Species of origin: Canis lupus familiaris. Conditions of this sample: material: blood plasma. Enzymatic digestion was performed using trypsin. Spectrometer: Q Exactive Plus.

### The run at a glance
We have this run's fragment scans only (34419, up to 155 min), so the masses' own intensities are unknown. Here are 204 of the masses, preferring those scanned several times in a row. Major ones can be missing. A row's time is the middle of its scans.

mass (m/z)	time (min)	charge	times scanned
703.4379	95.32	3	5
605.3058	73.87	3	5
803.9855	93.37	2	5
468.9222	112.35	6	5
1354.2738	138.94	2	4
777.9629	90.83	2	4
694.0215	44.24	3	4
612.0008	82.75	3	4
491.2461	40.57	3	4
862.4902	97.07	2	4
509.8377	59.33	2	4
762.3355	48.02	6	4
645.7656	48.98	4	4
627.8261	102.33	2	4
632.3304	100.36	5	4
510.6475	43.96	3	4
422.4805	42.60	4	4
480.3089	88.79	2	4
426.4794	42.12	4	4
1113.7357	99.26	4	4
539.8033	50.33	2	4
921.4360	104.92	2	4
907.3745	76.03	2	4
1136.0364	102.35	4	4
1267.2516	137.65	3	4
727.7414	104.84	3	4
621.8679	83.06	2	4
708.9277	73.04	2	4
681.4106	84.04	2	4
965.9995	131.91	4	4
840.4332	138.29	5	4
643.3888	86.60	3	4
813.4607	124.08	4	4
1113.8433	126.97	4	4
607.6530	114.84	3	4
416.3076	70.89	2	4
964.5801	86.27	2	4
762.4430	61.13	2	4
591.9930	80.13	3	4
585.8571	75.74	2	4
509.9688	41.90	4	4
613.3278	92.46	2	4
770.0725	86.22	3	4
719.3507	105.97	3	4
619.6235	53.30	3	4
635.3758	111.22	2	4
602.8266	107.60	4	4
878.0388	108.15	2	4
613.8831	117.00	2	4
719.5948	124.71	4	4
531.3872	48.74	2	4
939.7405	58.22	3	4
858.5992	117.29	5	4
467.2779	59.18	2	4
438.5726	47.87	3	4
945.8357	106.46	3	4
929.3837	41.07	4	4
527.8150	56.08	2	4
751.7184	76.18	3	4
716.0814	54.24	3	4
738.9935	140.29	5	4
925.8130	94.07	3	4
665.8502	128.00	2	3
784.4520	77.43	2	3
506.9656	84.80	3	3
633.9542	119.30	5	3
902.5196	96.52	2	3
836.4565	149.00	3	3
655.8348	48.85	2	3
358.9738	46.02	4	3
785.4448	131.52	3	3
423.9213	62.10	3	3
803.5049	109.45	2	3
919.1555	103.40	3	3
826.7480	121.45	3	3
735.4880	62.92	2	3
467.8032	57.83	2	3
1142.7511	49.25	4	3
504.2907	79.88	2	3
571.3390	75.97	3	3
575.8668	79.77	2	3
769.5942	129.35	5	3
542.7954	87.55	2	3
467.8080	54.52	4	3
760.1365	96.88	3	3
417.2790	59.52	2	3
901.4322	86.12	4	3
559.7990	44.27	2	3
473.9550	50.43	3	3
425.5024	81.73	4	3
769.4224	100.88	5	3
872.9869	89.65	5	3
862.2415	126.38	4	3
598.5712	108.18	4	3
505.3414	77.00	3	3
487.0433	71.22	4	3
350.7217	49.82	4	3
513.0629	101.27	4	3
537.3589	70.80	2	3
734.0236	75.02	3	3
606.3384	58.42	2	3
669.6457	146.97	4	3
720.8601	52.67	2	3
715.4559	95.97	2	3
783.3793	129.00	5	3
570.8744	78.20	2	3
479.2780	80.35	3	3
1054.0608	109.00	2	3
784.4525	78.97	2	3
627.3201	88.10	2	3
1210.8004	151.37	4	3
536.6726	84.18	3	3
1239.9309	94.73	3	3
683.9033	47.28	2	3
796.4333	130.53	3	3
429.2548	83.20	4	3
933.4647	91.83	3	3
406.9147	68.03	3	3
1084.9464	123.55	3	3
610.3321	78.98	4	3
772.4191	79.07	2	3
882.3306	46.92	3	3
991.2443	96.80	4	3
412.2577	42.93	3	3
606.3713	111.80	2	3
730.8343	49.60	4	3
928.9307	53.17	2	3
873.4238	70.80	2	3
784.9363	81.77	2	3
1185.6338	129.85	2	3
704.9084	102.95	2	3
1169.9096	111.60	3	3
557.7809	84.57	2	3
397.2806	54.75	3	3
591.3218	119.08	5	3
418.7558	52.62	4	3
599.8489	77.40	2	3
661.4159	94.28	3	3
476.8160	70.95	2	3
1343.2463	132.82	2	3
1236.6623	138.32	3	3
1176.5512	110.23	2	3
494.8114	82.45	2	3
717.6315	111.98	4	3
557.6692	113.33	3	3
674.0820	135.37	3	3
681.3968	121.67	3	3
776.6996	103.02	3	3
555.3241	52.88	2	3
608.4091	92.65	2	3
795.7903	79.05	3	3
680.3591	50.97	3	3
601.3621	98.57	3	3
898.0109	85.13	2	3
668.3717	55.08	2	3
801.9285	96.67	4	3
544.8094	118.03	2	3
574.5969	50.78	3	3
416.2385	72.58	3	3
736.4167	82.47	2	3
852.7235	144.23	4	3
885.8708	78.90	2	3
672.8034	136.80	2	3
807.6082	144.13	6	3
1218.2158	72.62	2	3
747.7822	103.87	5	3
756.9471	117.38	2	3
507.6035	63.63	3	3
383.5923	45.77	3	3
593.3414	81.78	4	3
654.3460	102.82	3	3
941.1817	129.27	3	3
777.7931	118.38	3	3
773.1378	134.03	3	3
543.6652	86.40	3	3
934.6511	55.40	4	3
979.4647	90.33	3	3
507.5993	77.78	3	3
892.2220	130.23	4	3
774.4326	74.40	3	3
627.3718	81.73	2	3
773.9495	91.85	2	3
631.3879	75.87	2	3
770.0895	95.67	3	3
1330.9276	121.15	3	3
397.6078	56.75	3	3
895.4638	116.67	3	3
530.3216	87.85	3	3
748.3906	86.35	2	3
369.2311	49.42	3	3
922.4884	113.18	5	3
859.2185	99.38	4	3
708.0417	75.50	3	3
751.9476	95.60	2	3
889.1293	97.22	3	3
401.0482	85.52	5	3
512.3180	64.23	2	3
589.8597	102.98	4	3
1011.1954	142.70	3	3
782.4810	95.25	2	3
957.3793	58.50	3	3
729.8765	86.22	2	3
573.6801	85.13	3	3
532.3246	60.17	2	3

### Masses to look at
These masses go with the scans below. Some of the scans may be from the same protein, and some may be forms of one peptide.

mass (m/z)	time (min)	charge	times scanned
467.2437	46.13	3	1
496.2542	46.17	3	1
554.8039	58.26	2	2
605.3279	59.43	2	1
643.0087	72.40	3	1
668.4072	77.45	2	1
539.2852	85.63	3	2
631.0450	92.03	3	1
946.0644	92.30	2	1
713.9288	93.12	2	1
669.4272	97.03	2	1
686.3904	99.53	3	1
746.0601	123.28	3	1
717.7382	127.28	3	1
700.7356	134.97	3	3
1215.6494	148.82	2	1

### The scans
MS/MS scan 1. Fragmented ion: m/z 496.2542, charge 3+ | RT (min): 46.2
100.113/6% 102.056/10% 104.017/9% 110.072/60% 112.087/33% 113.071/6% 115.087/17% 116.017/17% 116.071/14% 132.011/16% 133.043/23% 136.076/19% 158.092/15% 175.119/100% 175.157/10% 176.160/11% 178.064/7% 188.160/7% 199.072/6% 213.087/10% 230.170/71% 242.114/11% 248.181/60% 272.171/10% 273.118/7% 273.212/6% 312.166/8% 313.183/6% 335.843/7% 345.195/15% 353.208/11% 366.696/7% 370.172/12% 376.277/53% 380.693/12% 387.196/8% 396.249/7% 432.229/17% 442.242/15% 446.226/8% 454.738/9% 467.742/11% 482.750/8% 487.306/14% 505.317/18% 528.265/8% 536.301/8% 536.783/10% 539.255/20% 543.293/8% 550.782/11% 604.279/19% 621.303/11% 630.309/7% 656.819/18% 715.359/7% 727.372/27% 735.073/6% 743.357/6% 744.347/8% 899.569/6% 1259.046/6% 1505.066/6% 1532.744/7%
Rank 1: (+229.16)-SDGDRPSGVPDR - confident, 99%
Peak assignments: 112.087 -> R-NH3 immonium, 158.092 -> y1-NH3, 175.119 -> y1, 230.170 -> whole tag, 242.114 -> internal-PSG, 273.118 -> y2-NH3, 370.172 -> y3-NH3, 380.693 -> b5(2+), 387.196 -> y3, 432.229 -> b2, 442.242 -> y8(2+), 528.265 -> y10(2+), 543.293 -> y5, 550.782 -> b9(2+), 604.279 -> b4, 656.819 -> b11(2+), 727.372 -> y7, 743.357 -> b5-NH3

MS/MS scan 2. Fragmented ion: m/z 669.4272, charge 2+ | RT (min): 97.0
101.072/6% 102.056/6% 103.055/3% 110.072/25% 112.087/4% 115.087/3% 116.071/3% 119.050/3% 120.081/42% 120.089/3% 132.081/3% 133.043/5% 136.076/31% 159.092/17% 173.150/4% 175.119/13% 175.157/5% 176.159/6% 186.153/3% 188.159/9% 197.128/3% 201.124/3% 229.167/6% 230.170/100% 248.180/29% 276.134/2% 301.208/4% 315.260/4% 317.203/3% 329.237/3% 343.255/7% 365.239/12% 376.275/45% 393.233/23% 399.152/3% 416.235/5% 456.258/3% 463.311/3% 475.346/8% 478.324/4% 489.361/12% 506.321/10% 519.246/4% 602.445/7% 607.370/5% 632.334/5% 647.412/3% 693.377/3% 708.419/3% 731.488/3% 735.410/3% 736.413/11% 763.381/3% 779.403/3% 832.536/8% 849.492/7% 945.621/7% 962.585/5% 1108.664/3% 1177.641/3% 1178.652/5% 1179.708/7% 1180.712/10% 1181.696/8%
Rank 1: (+229.16)-YITELLK(+229.16) - confident, 99%
Peak assignments: 102.056 -> E immonium, 136.076 -> Y immonium, 230.170 -> whole tag, 365.239 -> a1, 376.275 -> y1, 393.233 -> b1, 478.324 -> a2, 489.361 -> y2, 506.321 -> b2, 602.445 -> y3, 607.370 -> b3, 708.419 -> a4, 731.488 -> y4, 736.413 -> b4, 832.536 -> y5, 849.492 -> b5, 945.621 -> y6, 962.585 -> b6

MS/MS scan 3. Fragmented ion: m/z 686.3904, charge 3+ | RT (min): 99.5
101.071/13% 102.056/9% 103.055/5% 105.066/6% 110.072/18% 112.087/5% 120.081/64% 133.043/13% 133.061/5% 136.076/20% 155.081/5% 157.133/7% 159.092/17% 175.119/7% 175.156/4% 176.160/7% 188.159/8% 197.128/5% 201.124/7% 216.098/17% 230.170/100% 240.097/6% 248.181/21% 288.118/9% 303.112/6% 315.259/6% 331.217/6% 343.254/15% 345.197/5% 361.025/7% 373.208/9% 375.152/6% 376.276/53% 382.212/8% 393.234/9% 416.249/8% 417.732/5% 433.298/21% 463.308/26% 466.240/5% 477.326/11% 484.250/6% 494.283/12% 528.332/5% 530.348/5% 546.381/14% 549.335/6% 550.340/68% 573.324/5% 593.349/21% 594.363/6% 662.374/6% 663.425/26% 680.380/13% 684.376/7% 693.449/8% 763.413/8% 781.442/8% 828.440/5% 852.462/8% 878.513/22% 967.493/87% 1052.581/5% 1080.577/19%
Rank 1: (+229.16)-YTVSTADLVSQLSSK(+229.16) - confident, 99%
Peak assignments: 101.071 -> Q immonium, 136.076 -> Y immonium, 201.124 -> internal-TV, 216.098 -> internal-SQ, 230.170 -> whole tag, 288.118 -> internal-TAD, 375.152 -> internal-STAD, 376.276 -> y1, 393.234 -> b1, 463.308 -> y2, 494.283 -> b2, 550.340 -> y3, 593.349 -> b3, 662.374 -> b4-H2O, 663.425 -> y4, 680.380 -> b4, 763.413 -> b5-H2O, 852.462 -> b6, 878.513 -> y6, 967.493 -> b7, 1052.581 -> a8, 1080.577 -> b8

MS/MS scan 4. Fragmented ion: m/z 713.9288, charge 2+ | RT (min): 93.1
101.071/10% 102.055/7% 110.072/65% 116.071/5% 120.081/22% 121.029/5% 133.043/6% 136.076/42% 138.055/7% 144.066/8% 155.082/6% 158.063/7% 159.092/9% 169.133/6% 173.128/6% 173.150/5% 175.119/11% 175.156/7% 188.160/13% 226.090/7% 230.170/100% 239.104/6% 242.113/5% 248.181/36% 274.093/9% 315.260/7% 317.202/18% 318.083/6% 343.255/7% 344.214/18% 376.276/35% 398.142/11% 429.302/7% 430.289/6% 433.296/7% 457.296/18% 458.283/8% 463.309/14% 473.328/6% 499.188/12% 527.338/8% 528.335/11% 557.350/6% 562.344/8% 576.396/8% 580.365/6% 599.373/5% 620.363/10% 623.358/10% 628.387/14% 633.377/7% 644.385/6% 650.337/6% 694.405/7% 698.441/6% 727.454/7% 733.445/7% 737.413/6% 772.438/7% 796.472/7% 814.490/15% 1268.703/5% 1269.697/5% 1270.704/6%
Rank 1: (+229.16)-NLYLNFGK(+229.16) - confident, 99%
Peak assignments: 120.081 -> F immonium, 136.076 -> Y immonium, 230.170 -> whole tag, 344.214 -> b1, 376.276 -> y1, 429.302 -> a2, 433.296 -> y2, 457.296 -> b2, 580.365 -> y3, 620.363 -> b3, 694.405 -> y4, 733.445 -> b4

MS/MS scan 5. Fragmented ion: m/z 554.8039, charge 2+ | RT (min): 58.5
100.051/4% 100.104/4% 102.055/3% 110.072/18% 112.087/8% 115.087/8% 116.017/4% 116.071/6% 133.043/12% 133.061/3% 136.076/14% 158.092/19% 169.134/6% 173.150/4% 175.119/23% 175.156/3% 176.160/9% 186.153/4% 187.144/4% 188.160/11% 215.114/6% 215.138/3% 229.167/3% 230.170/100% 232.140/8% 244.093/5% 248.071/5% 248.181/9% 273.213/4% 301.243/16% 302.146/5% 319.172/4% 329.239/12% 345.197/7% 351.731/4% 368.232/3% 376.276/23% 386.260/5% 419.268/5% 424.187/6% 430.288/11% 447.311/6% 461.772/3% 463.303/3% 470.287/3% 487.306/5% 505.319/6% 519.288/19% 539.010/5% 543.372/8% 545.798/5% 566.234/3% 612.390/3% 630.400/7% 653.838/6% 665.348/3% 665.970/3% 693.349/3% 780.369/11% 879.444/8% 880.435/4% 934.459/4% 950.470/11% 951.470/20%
Rank 1: (+229.16)-VTISC(+57.02)SGR - confident, 99%
Peak assignments: 112.087 -> R-NH3 immonium, 133.043 -> C(cam) immonium, 158.092 -> y1-NH3, 175.119 -> y1, 215.114 -> y2-NH3, 230.170 -> whole tag, 232.140 -> y2, 301.243 -> a1, 302.146 -> y3-NH3, 319.172 -> y3, 329.239 -> b1, 430.288 -> b2, 543.372 -> b3, 545.798 -> precursor-H2O(2+), 566.234 -> y5, 612.390 -> b4-H2O, 630.400 -> b4, 780.369 -> y7

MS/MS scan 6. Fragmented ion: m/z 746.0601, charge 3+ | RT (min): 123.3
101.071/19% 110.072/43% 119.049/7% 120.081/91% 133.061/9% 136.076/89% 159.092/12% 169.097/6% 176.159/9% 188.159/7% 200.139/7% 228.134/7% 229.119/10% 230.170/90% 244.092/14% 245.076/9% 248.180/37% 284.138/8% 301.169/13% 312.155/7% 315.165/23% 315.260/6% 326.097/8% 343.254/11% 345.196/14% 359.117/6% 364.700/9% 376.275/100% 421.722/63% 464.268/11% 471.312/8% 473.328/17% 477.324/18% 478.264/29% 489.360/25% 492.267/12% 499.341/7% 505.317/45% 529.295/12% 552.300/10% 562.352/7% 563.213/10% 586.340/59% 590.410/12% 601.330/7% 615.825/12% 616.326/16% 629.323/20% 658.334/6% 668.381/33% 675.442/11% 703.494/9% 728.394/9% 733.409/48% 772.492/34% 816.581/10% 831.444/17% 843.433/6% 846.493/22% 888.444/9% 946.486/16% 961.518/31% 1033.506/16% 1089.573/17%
Rank 1: (+229.16)-LQDFLDQLSDYYEK(+229.16) isolated at M+1 - confident, 99%
Peak assignments: 101.071 -> Q immonium, 120.081 -> F immonium, 136.076 -> Y immonium, 229.119 -> internal-LD, 230.170 -> whole tag, 244.092 -> internal-QD, 315.260 -> a1, 343.254 -> b1, 376.275 -> y1, 471.312 -> b2, 505.317 -> y2, 586.340 -> b3, 668.381 -> y3, 733.409 -> b4, 831.444 -> y4, 846.493 -> b5, 961.518 -> b6, 1033.506 -> y6, 1089.573 -> b7

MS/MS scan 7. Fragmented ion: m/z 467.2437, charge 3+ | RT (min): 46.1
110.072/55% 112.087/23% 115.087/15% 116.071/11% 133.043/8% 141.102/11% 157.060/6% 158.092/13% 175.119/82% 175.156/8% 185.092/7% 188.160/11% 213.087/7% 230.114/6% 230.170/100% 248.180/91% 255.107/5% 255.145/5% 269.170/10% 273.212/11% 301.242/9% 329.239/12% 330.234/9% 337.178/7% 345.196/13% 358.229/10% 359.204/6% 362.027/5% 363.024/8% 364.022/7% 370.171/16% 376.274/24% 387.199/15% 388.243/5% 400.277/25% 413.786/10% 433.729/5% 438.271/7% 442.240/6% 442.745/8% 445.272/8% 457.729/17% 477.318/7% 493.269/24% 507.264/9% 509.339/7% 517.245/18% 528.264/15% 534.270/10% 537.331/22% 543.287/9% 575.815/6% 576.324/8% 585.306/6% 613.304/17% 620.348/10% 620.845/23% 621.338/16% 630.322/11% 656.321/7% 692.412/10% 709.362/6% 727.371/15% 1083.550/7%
Compared with scan 1, the neutral mass is about 87.03 Da lighter. Recurring here: that scan's y1, y3, y5, y7, y8(2+) and y10(2+). Shifted by that mass, divided by the ion's charge: that scan's b2 to 345.196 (b1 here), b4 to 517.245 (b3 here), b5(2+) to 337.178 (b4(2+) here), b9(2+) to 507.264 (b8(2+) here), b11(2+) to 613.304 (b10(2+) here).
Rank 1: (+229.16)-DGDRPSGVPDR - confident, 99%
Peak assignments: 112.087 -> R-NH3 immonium, 158.092 -> y1-NH3, 175.119 -> y1, 230.170 -> whole tag, 337.178 -> b4(2+), 345.196 -> b1, 370.171 -> y3-NH3, 387.199 -> y3, 433.729 -> y8-NH3(2+), 442.240 -> y8(2+), 457.729 -> b7(2+), 507.264 -> b8(2+), 517.245 -> b3, 528.264 -> y10(2+), 543.287 -> y5, 613.304 -> b10(2+), 630.322 -> y6, 656.321 -> b4-NH3, 709.362 -> y7-H2O, 727.371 -> y7

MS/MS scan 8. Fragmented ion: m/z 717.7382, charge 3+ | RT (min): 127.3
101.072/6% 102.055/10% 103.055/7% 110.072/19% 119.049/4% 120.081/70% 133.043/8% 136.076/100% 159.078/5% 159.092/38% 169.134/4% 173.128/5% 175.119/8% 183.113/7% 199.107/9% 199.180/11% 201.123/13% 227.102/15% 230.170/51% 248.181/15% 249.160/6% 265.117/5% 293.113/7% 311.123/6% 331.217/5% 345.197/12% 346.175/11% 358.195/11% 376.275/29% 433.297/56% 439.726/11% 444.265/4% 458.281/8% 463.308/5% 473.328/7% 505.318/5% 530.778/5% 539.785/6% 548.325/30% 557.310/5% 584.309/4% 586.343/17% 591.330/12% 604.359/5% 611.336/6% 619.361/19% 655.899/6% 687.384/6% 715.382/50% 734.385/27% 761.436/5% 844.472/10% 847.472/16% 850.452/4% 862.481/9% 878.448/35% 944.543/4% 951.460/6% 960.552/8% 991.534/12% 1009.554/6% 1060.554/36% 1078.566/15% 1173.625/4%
Rank 1: (+229.16)-DIQEYLSILIDADGK(+229.16) - confident, 99%
Peak assignments: 101.072 -> Q immonium, 102.055 -> E immonium, 136.076 -> Y immonium, 173.128 -> internal-LS-CO, 183.113 -> internal-LS-H2O, 201.123 -> internal-LS, 230.170 -> whole tag, 265.117 -> internal-EY-CO, 293.113 -> internal-EY, 345.197 -> b1, 376.275 -> y1, 433.297 -> y2, 458.281 -> b2, 548.325 -> y3, 586.343 -> b3, 619.361 -> y4, 687.384 -> a4, 715.382 -> b4, 734.385 -> y5, 847.472 -> y6, 850.452 -> a5, 878.448 -> b5, 960.552 -> y7, 991.534 -> b6, 1060.554 -> b7-H2O, 1078.566 -> b7, 1173.625 -> b8-H2O

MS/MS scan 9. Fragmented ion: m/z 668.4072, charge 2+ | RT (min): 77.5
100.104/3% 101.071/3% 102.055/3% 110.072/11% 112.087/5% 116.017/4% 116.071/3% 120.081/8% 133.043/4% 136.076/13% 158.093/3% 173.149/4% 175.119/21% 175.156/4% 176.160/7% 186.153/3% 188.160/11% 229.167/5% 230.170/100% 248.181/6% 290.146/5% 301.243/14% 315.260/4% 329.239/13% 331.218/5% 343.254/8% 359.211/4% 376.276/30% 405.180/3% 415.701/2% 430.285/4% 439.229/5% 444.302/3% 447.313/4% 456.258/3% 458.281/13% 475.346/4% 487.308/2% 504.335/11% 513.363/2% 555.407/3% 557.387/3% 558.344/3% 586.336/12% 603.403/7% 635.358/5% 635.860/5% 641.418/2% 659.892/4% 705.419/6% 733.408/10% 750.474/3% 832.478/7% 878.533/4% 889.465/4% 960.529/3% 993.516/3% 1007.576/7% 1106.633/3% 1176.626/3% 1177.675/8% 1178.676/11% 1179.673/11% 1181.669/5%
Rank 1: (+229.16)-VEQFVQK(+229.16) - confident, 99%
Peak assignments: 101.071 -> Q immonium, 102.055 -> E immonium, 120.081 -> F immonium, 230.170 -> whole tag, 301.243 -> a1, 329.239 -> b1, 376.276 -> y1, 405.180 -> internal-EQF, 430.285 -> a2, 458.281 -> b2, 487.308 -> y2-NH3, 504.335 -> y2, 558.344 -> a3, 586.336 -> b3, 603.403 -> y3, 659.892 -> precursor-NH3(2+), 705.419 -> a4, 733.408 -> b4, 750.474 -> y4, 832.478 -> b5, 878.533 -> y5, 960.529 -> b6, 1007.576 -> y6

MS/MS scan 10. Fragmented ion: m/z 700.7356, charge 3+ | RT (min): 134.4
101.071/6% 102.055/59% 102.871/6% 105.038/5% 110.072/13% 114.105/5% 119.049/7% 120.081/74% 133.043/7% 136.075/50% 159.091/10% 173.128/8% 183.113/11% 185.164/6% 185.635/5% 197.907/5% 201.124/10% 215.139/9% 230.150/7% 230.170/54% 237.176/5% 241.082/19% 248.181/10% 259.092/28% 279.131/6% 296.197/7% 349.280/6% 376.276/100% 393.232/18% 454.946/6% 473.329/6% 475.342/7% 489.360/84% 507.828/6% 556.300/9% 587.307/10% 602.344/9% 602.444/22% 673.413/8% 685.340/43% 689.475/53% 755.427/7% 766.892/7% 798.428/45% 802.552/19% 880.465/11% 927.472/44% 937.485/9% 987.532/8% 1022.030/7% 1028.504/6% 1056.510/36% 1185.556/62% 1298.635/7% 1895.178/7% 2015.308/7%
Rank 1: (+229.16)-YYELEEEIISLIK(+229.16) - confident, 99%
Peak assignments: 102.055 -> E immonium, 136.075 -> Y immonium, 173.128 -> internal-IS-CO, 183.113 -> internal-IS-H2O, 201.124 -> internal-IS, 230.170 -> whole tag, 241.082 -> internal-EE-H2O, 259.092 -> internal-EE, 376.276 -> y1, 393.232 -> b1, 489.360 -> y2, 556.300 -> b2, 602.444 -> y3, 685.340 -> b3, 689.475 -> y4, 798.428 -> b4, 927.472 -> b5, 1056.510 -> b6, 1185.556 -> b7, 1298.635 -> b8

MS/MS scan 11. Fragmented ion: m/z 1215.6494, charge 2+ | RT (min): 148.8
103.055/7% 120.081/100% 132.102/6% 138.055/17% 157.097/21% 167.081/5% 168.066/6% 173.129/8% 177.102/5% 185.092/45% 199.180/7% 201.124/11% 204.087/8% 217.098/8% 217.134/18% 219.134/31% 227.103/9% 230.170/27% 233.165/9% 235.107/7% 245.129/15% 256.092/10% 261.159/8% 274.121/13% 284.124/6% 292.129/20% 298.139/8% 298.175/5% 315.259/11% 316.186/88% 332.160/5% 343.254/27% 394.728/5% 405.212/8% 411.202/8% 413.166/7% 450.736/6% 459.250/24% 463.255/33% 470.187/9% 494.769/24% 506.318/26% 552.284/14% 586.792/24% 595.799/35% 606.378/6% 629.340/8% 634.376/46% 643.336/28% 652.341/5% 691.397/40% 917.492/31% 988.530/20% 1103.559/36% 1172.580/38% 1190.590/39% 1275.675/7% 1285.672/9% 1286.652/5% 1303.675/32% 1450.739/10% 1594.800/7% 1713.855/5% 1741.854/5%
Rank 1: (+229.16)-IYQGPEADSIFSGFLIFPSL - confident, 99%
Peak assignments: 120.081 -> F immonium, 132.102 -> y1, 157.097 -> internal-PS-CO, 167.081 -> internal-PS-H2O, 185.092 -> internal-PS, 201.124 -> y2-H2O, 217.098 -> internal-FS-H2O, 217.134 -> internal-FP-CO, 219.134 -> y2, 227.103 -> internal-PE, 230.170 -> whole tag, 233.165 -> internal-IF-CO, 235.107 -> internal-FS, 245.129 -> internal-FP, 261.159 -> internal-IF, 284.124 -> internal-GPE, 292.129 -> internal-YQ, 298.139 -> internal-PEA, 298.175 -> y3-H2O, 315.259 -> a1, 316.186 -> y3, 332.160 -> internal-FPS, 343.254 -> b1, 405.212 -> internal-IFSG, 413.166 -> internal-PEAD, 463.255 -> y4, 506.318 -> b2, 606.378 -> a3, 634.376 -> b3, 691.397 -> b4, 917.492 -> b6, 988.530 -> b7, 1103.559 -> b8, 1172.580 -> b9-H2O, 1190.590 -> b9, 1275.675 -> a10, 1285.672 -> b10-H2O, 1286.652 -> b10-NH3, 1303.675 -> b10, 1450.739 -> b11, 1594.800 -> b13, 1741.854 -> b14

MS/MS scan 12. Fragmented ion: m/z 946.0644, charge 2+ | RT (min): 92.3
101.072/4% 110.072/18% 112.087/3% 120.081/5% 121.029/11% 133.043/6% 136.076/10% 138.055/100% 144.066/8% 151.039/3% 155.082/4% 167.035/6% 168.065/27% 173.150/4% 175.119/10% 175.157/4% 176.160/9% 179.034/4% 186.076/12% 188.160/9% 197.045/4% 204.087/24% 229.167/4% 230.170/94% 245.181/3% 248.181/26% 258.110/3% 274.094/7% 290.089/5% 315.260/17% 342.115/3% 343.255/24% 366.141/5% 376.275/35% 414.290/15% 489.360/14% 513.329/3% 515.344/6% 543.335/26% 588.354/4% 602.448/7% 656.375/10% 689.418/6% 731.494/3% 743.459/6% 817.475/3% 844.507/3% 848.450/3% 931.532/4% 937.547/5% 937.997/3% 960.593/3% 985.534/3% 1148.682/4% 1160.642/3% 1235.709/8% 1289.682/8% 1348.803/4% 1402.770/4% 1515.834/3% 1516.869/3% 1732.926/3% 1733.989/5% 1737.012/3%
Rank 1: (+229.16)-IAELSTSTQEIIK(+229.16) - confident, 99%
Peak assignments: 101.072 -> Q immonium, 230.170 -> whole tag, 315.260 -> a1, 343.255 -> b1, 376.275 -> y1, 414.290 -> b2, 489.360 -> y2, 515.344 -> a3, 543.335 -> b3, 602.448 -> y3, 731.494 -> y4, 743.459 -> b5, 844.507 -> b6, 931.532 -> b7, 937.547 -> precursor-NH3(2+), 960.593 -> y6, 1148.682 -> y8, 1160.642 -> b9, 1235.709 -> y9, 1289.682 -> b10, 1348.803 -> y10, 1402.770 -> b11, 1515.834 -> b12

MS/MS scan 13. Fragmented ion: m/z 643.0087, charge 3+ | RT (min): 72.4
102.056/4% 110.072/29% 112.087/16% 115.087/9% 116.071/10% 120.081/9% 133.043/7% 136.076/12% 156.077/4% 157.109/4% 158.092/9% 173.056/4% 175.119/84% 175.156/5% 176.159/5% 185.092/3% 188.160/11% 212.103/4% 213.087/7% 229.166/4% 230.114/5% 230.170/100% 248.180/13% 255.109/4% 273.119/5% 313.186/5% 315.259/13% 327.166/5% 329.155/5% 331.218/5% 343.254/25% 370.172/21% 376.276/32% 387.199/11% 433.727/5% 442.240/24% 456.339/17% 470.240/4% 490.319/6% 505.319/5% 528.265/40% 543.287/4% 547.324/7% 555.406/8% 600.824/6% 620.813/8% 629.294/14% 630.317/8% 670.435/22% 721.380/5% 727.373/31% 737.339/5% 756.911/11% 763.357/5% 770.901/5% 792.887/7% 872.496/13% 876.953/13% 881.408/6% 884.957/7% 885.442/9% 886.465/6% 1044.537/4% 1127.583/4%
Against scan 1, this peptide measures about 440.26 Da heavier. Recurring here: scan 1's y1, y3, y5, y7, y8(2+) and y10(2+). Shifted by that mass, divided by the ion's charge: scan 1's b2 to 872.496 (b6 here), b4 to 1044.537 (b8 here), b5(2+) to 600.824 (b9(2+) here), b11(2+) to 876.953 (b15(2+) here).
Rank 1: (+229.16)-LLVDSDGDRPSGVPDR - confident, 99%
Peak assignments: 112.087 -> R-NH3 immonium, 157.109 -> y1-H2O, 158.092 -> y1-NH3, 173.056 -> internal-DG, 175.119 -> y1, 185.092 -> internal-PS, 213.087 -> internal-PD, 230.170 -> whole tag, 273.119 -> y2-NH3, 315.259 -> a1, 329.155 -> internal-GDR, 343.254 -> b1, 370.172 -> y3-NH3, 387.199 -> y3, 433.727 -> y8-NH3(2+), 442.240 -> y8(2+), 456.339 -> b2, 528.265 -> y10(2+), 543.287 -> y5, 555.406 -> b3, 600.824 -> b9(2+), 629.294 -> y12(2+), 630.317 -> y6, 670.435 -> b4, 721.380 -> b12(2+), 727.373 -> y7, 792.887 -> y15(2+), 872.496 -> b6, 876.953 -> b15(2+), 1044.537 -> b8

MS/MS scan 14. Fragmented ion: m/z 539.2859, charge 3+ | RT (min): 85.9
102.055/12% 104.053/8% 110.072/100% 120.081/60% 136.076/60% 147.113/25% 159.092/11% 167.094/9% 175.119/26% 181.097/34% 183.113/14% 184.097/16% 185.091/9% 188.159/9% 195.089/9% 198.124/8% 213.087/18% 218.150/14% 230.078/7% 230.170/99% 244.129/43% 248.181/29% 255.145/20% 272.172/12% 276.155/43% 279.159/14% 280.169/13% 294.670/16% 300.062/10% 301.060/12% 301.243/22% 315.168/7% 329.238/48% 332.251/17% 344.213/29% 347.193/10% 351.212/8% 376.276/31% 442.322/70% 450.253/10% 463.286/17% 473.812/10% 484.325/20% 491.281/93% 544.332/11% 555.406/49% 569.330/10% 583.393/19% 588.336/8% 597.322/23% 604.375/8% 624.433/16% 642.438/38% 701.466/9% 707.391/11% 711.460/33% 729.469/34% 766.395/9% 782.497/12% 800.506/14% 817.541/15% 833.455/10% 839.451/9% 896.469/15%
Rank 1: unidentified

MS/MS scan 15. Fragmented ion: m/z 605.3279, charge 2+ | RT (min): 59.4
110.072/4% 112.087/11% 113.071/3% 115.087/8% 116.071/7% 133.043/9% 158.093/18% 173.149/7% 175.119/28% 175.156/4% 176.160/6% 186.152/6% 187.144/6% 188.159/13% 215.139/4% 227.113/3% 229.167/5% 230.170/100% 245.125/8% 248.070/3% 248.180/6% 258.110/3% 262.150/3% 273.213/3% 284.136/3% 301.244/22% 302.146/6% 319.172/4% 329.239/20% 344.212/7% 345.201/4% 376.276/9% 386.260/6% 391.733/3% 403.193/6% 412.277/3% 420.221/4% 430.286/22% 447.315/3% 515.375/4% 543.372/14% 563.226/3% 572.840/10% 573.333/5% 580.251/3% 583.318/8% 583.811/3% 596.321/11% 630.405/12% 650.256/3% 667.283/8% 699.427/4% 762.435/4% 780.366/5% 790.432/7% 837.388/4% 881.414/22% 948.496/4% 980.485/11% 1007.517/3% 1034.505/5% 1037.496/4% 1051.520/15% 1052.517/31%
Compared with scan 5, this peptide measures about 101.05 Da heavier. Shared peaks include that scan's b1, b2, b3 and b4. Shifted by that mass: scan 5's y3 to 420.221 (y4 here), y5 to 667.283 (y6 here), y7 to 881.414 (y8 here).
Rank 1: (+229.16)-VTISC(+57.02)SGRT - confident, 99%
Peak assignments: 112.087 -> R-NH3 immonium, 133.043 -> C(cam) immonium, 230.170 -> whole tag, 301.244 -> a1, 329.239 -> b1, 403.193 -> y4-NH3, 412.277 -> b2-H2O, 420.221 -> y4, 430.286 -> b2, 515.375 -> a3, 543.372 -> b3, 563.226 -> y5-NH3, 580.251 -> y5, 596.321 -> precursor-H2O(2+), 630.405 -> b4, 650.256 -> y6-NH3, 667.283 -> y6, 762.435 -> a5, 780.366 -> y7, 790.432 -> b5, 881.414 -> y8

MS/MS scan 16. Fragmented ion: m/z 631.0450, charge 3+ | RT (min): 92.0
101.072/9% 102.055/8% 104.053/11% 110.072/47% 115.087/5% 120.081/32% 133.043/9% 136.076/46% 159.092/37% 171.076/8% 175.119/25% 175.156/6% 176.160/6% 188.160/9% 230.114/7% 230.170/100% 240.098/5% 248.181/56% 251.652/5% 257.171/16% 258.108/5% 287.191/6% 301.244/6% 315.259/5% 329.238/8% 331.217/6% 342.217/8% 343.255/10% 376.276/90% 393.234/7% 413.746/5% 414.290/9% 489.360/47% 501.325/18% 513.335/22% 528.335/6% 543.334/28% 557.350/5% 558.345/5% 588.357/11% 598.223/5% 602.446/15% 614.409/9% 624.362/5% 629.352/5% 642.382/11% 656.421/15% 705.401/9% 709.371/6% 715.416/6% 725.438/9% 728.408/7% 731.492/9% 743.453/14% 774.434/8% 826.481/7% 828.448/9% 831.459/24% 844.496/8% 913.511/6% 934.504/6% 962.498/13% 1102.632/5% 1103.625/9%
Same neutral mass as scan 12, in a different charge state and at about the same time. Recurring here: scan 12's b2, b3, b5, b6, y1, y2, y3 and y4.
Rank 1: (+229.16)-IAELSTSTQEIIK(+229.16) - confident, 99%
Peak assignments: 101.072 -> Q immonium, 102.055 -> E immonium, 230.170 -> whole tag, 315.259 -> a1, 343.255 -> b1, 376.276 -> y1, 414.290 -> b2, 489.360 -> y2, 543.334 -> b3, 602.446 -> y3, 656.421 -> b4, 725.438 -> b5-H2O, 731.492 -> y4, 743.453 -> b5, 826.481 -> b6-H2O, 844.496 -> b6, 913.511 -> b7-H2O
Further peaks fit a co-eluting peptide: (+229.16)-TLGLC(+57.02)GMVWEHK(+229.16), charge 3, m/z 630.35; its peaks: 501.325 -> b3, 513.335 -> y2, 614.409 -> b4, 642.382 -> y3, 774.434 -> b5, 831.459 -> b6, 962.498 -> b7

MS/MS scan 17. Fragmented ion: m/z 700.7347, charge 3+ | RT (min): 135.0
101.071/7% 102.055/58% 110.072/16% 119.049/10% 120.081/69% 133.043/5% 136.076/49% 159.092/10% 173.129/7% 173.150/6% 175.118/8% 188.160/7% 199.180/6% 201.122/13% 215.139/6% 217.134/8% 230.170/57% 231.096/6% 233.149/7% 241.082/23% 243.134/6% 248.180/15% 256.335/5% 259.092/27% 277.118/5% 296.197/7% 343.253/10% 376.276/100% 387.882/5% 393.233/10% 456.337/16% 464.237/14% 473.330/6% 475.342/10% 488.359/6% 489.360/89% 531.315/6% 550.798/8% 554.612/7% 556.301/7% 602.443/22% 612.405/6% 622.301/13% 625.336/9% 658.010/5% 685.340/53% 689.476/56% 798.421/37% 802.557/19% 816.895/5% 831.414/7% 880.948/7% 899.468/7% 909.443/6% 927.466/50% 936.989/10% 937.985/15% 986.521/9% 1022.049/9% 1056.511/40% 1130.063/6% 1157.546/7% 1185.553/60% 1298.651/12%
Same precursor as scan 10. Shared peaks include scan 10's b4, b5, b6, b7, y1, y2, y3 and y4.
Rank 1: (+229.16)-YYELEEEIISLIK(+229.16) - confident, 99%
Peak assignments: 102.055 -> E immonium, 136.076 -> Y immonium, 173.129 -> internal-IS-CO, 201.122 -> internal-IS, 215.139 -> internal-EL-CO, 230.170 -> whole tag, 231.096 -> internal-EE-CO, 241.082 -> internal-EE-H2O, 243.134 -> internal-EL, 259.092 -> internal-EE, 376.276 -> y1, 393.233 -> b1, 489.360 -> y2, 556.301 -> b2, 602.443 -> y3, 685.340 -> b3, 689.476 -> y4, 798.421 -> b4, 802.557 -> y5, 899.468 -> a5, 927.466 -> b5, 1056.511 -> b6, 1185.553 -> b7

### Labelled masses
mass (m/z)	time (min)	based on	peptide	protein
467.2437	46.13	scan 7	(+229.16)-DGDRPSGVPDR	Ig-like domain-containing protein (A0A8I3PRL9)
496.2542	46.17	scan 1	(+229.16)-SDGDRPSGVPDR	Ig-like domain-containing protein (A0A8I3PRL9)
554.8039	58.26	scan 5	(+229.16)-VTISC(+57.02)SGR	Ig-like domain-containing protein (A0A8I3PRL9)
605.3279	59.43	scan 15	(+229.16)-VTISC(+57.02)SGRT	Ig-like domain-containing protein (A0A8I3PRL9)
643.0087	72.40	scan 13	(+229.16)-LLVDSDGDRPSGVPDR	Ig-like domain-containing protein (A0A8I3PRL9)
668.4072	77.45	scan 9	(+229.16)-VEQFVQK(+229.16)	APOB
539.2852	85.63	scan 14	unassigned	-
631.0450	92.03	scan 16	(+229.16)-IAELSTSTQEIIK(+229.16)	APOB
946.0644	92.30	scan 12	(+229.16)-IAELSTSTQEIIK(+229.16)	APOB
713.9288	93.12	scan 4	(+229.16)-NLYLNFGK(+229.16)	APOB
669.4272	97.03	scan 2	(+229.16)-YITELLK(+229.16)	APOB
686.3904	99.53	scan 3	(+229.16)-YTVSTADLVSQLSSK(+229.16)	APOB
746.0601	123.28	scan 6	(+229.16)-LQDFLDQLSDYYEK(+229.16) isolated at M+1	APOB
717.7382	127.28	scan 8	(+229.16)-DIQEYLSILIDADGK(+229.16)	APOB
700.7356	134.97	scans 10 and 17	(+229.16)-YYELEEEIISLIK(+229.16)	APOB
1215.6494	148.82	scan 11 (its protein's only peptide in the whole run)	(+229.16)-IYQGPEADSIFSGFLIFPSL	C1QA (rests on one peptide)

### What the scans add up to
- Scans 1, 5, 7, 13 and 15: 5 peptides of Ig-like domain-containing protein (A0A8I3PRL9). These scans cover residues 73-81 and 101-116 of its 172 residues.
- Scans 2, 3, 4, 6, 8, 9, 10, 12, 16 and 17: 8 peptides of Apolipoprotein B (APOB, A0A8I3S4D1). These scans cover residues 4232-4239, 4281-4293, 4306-4342, 4347-4359, 4380-4393 and 4415-4421 of its 4446 residues.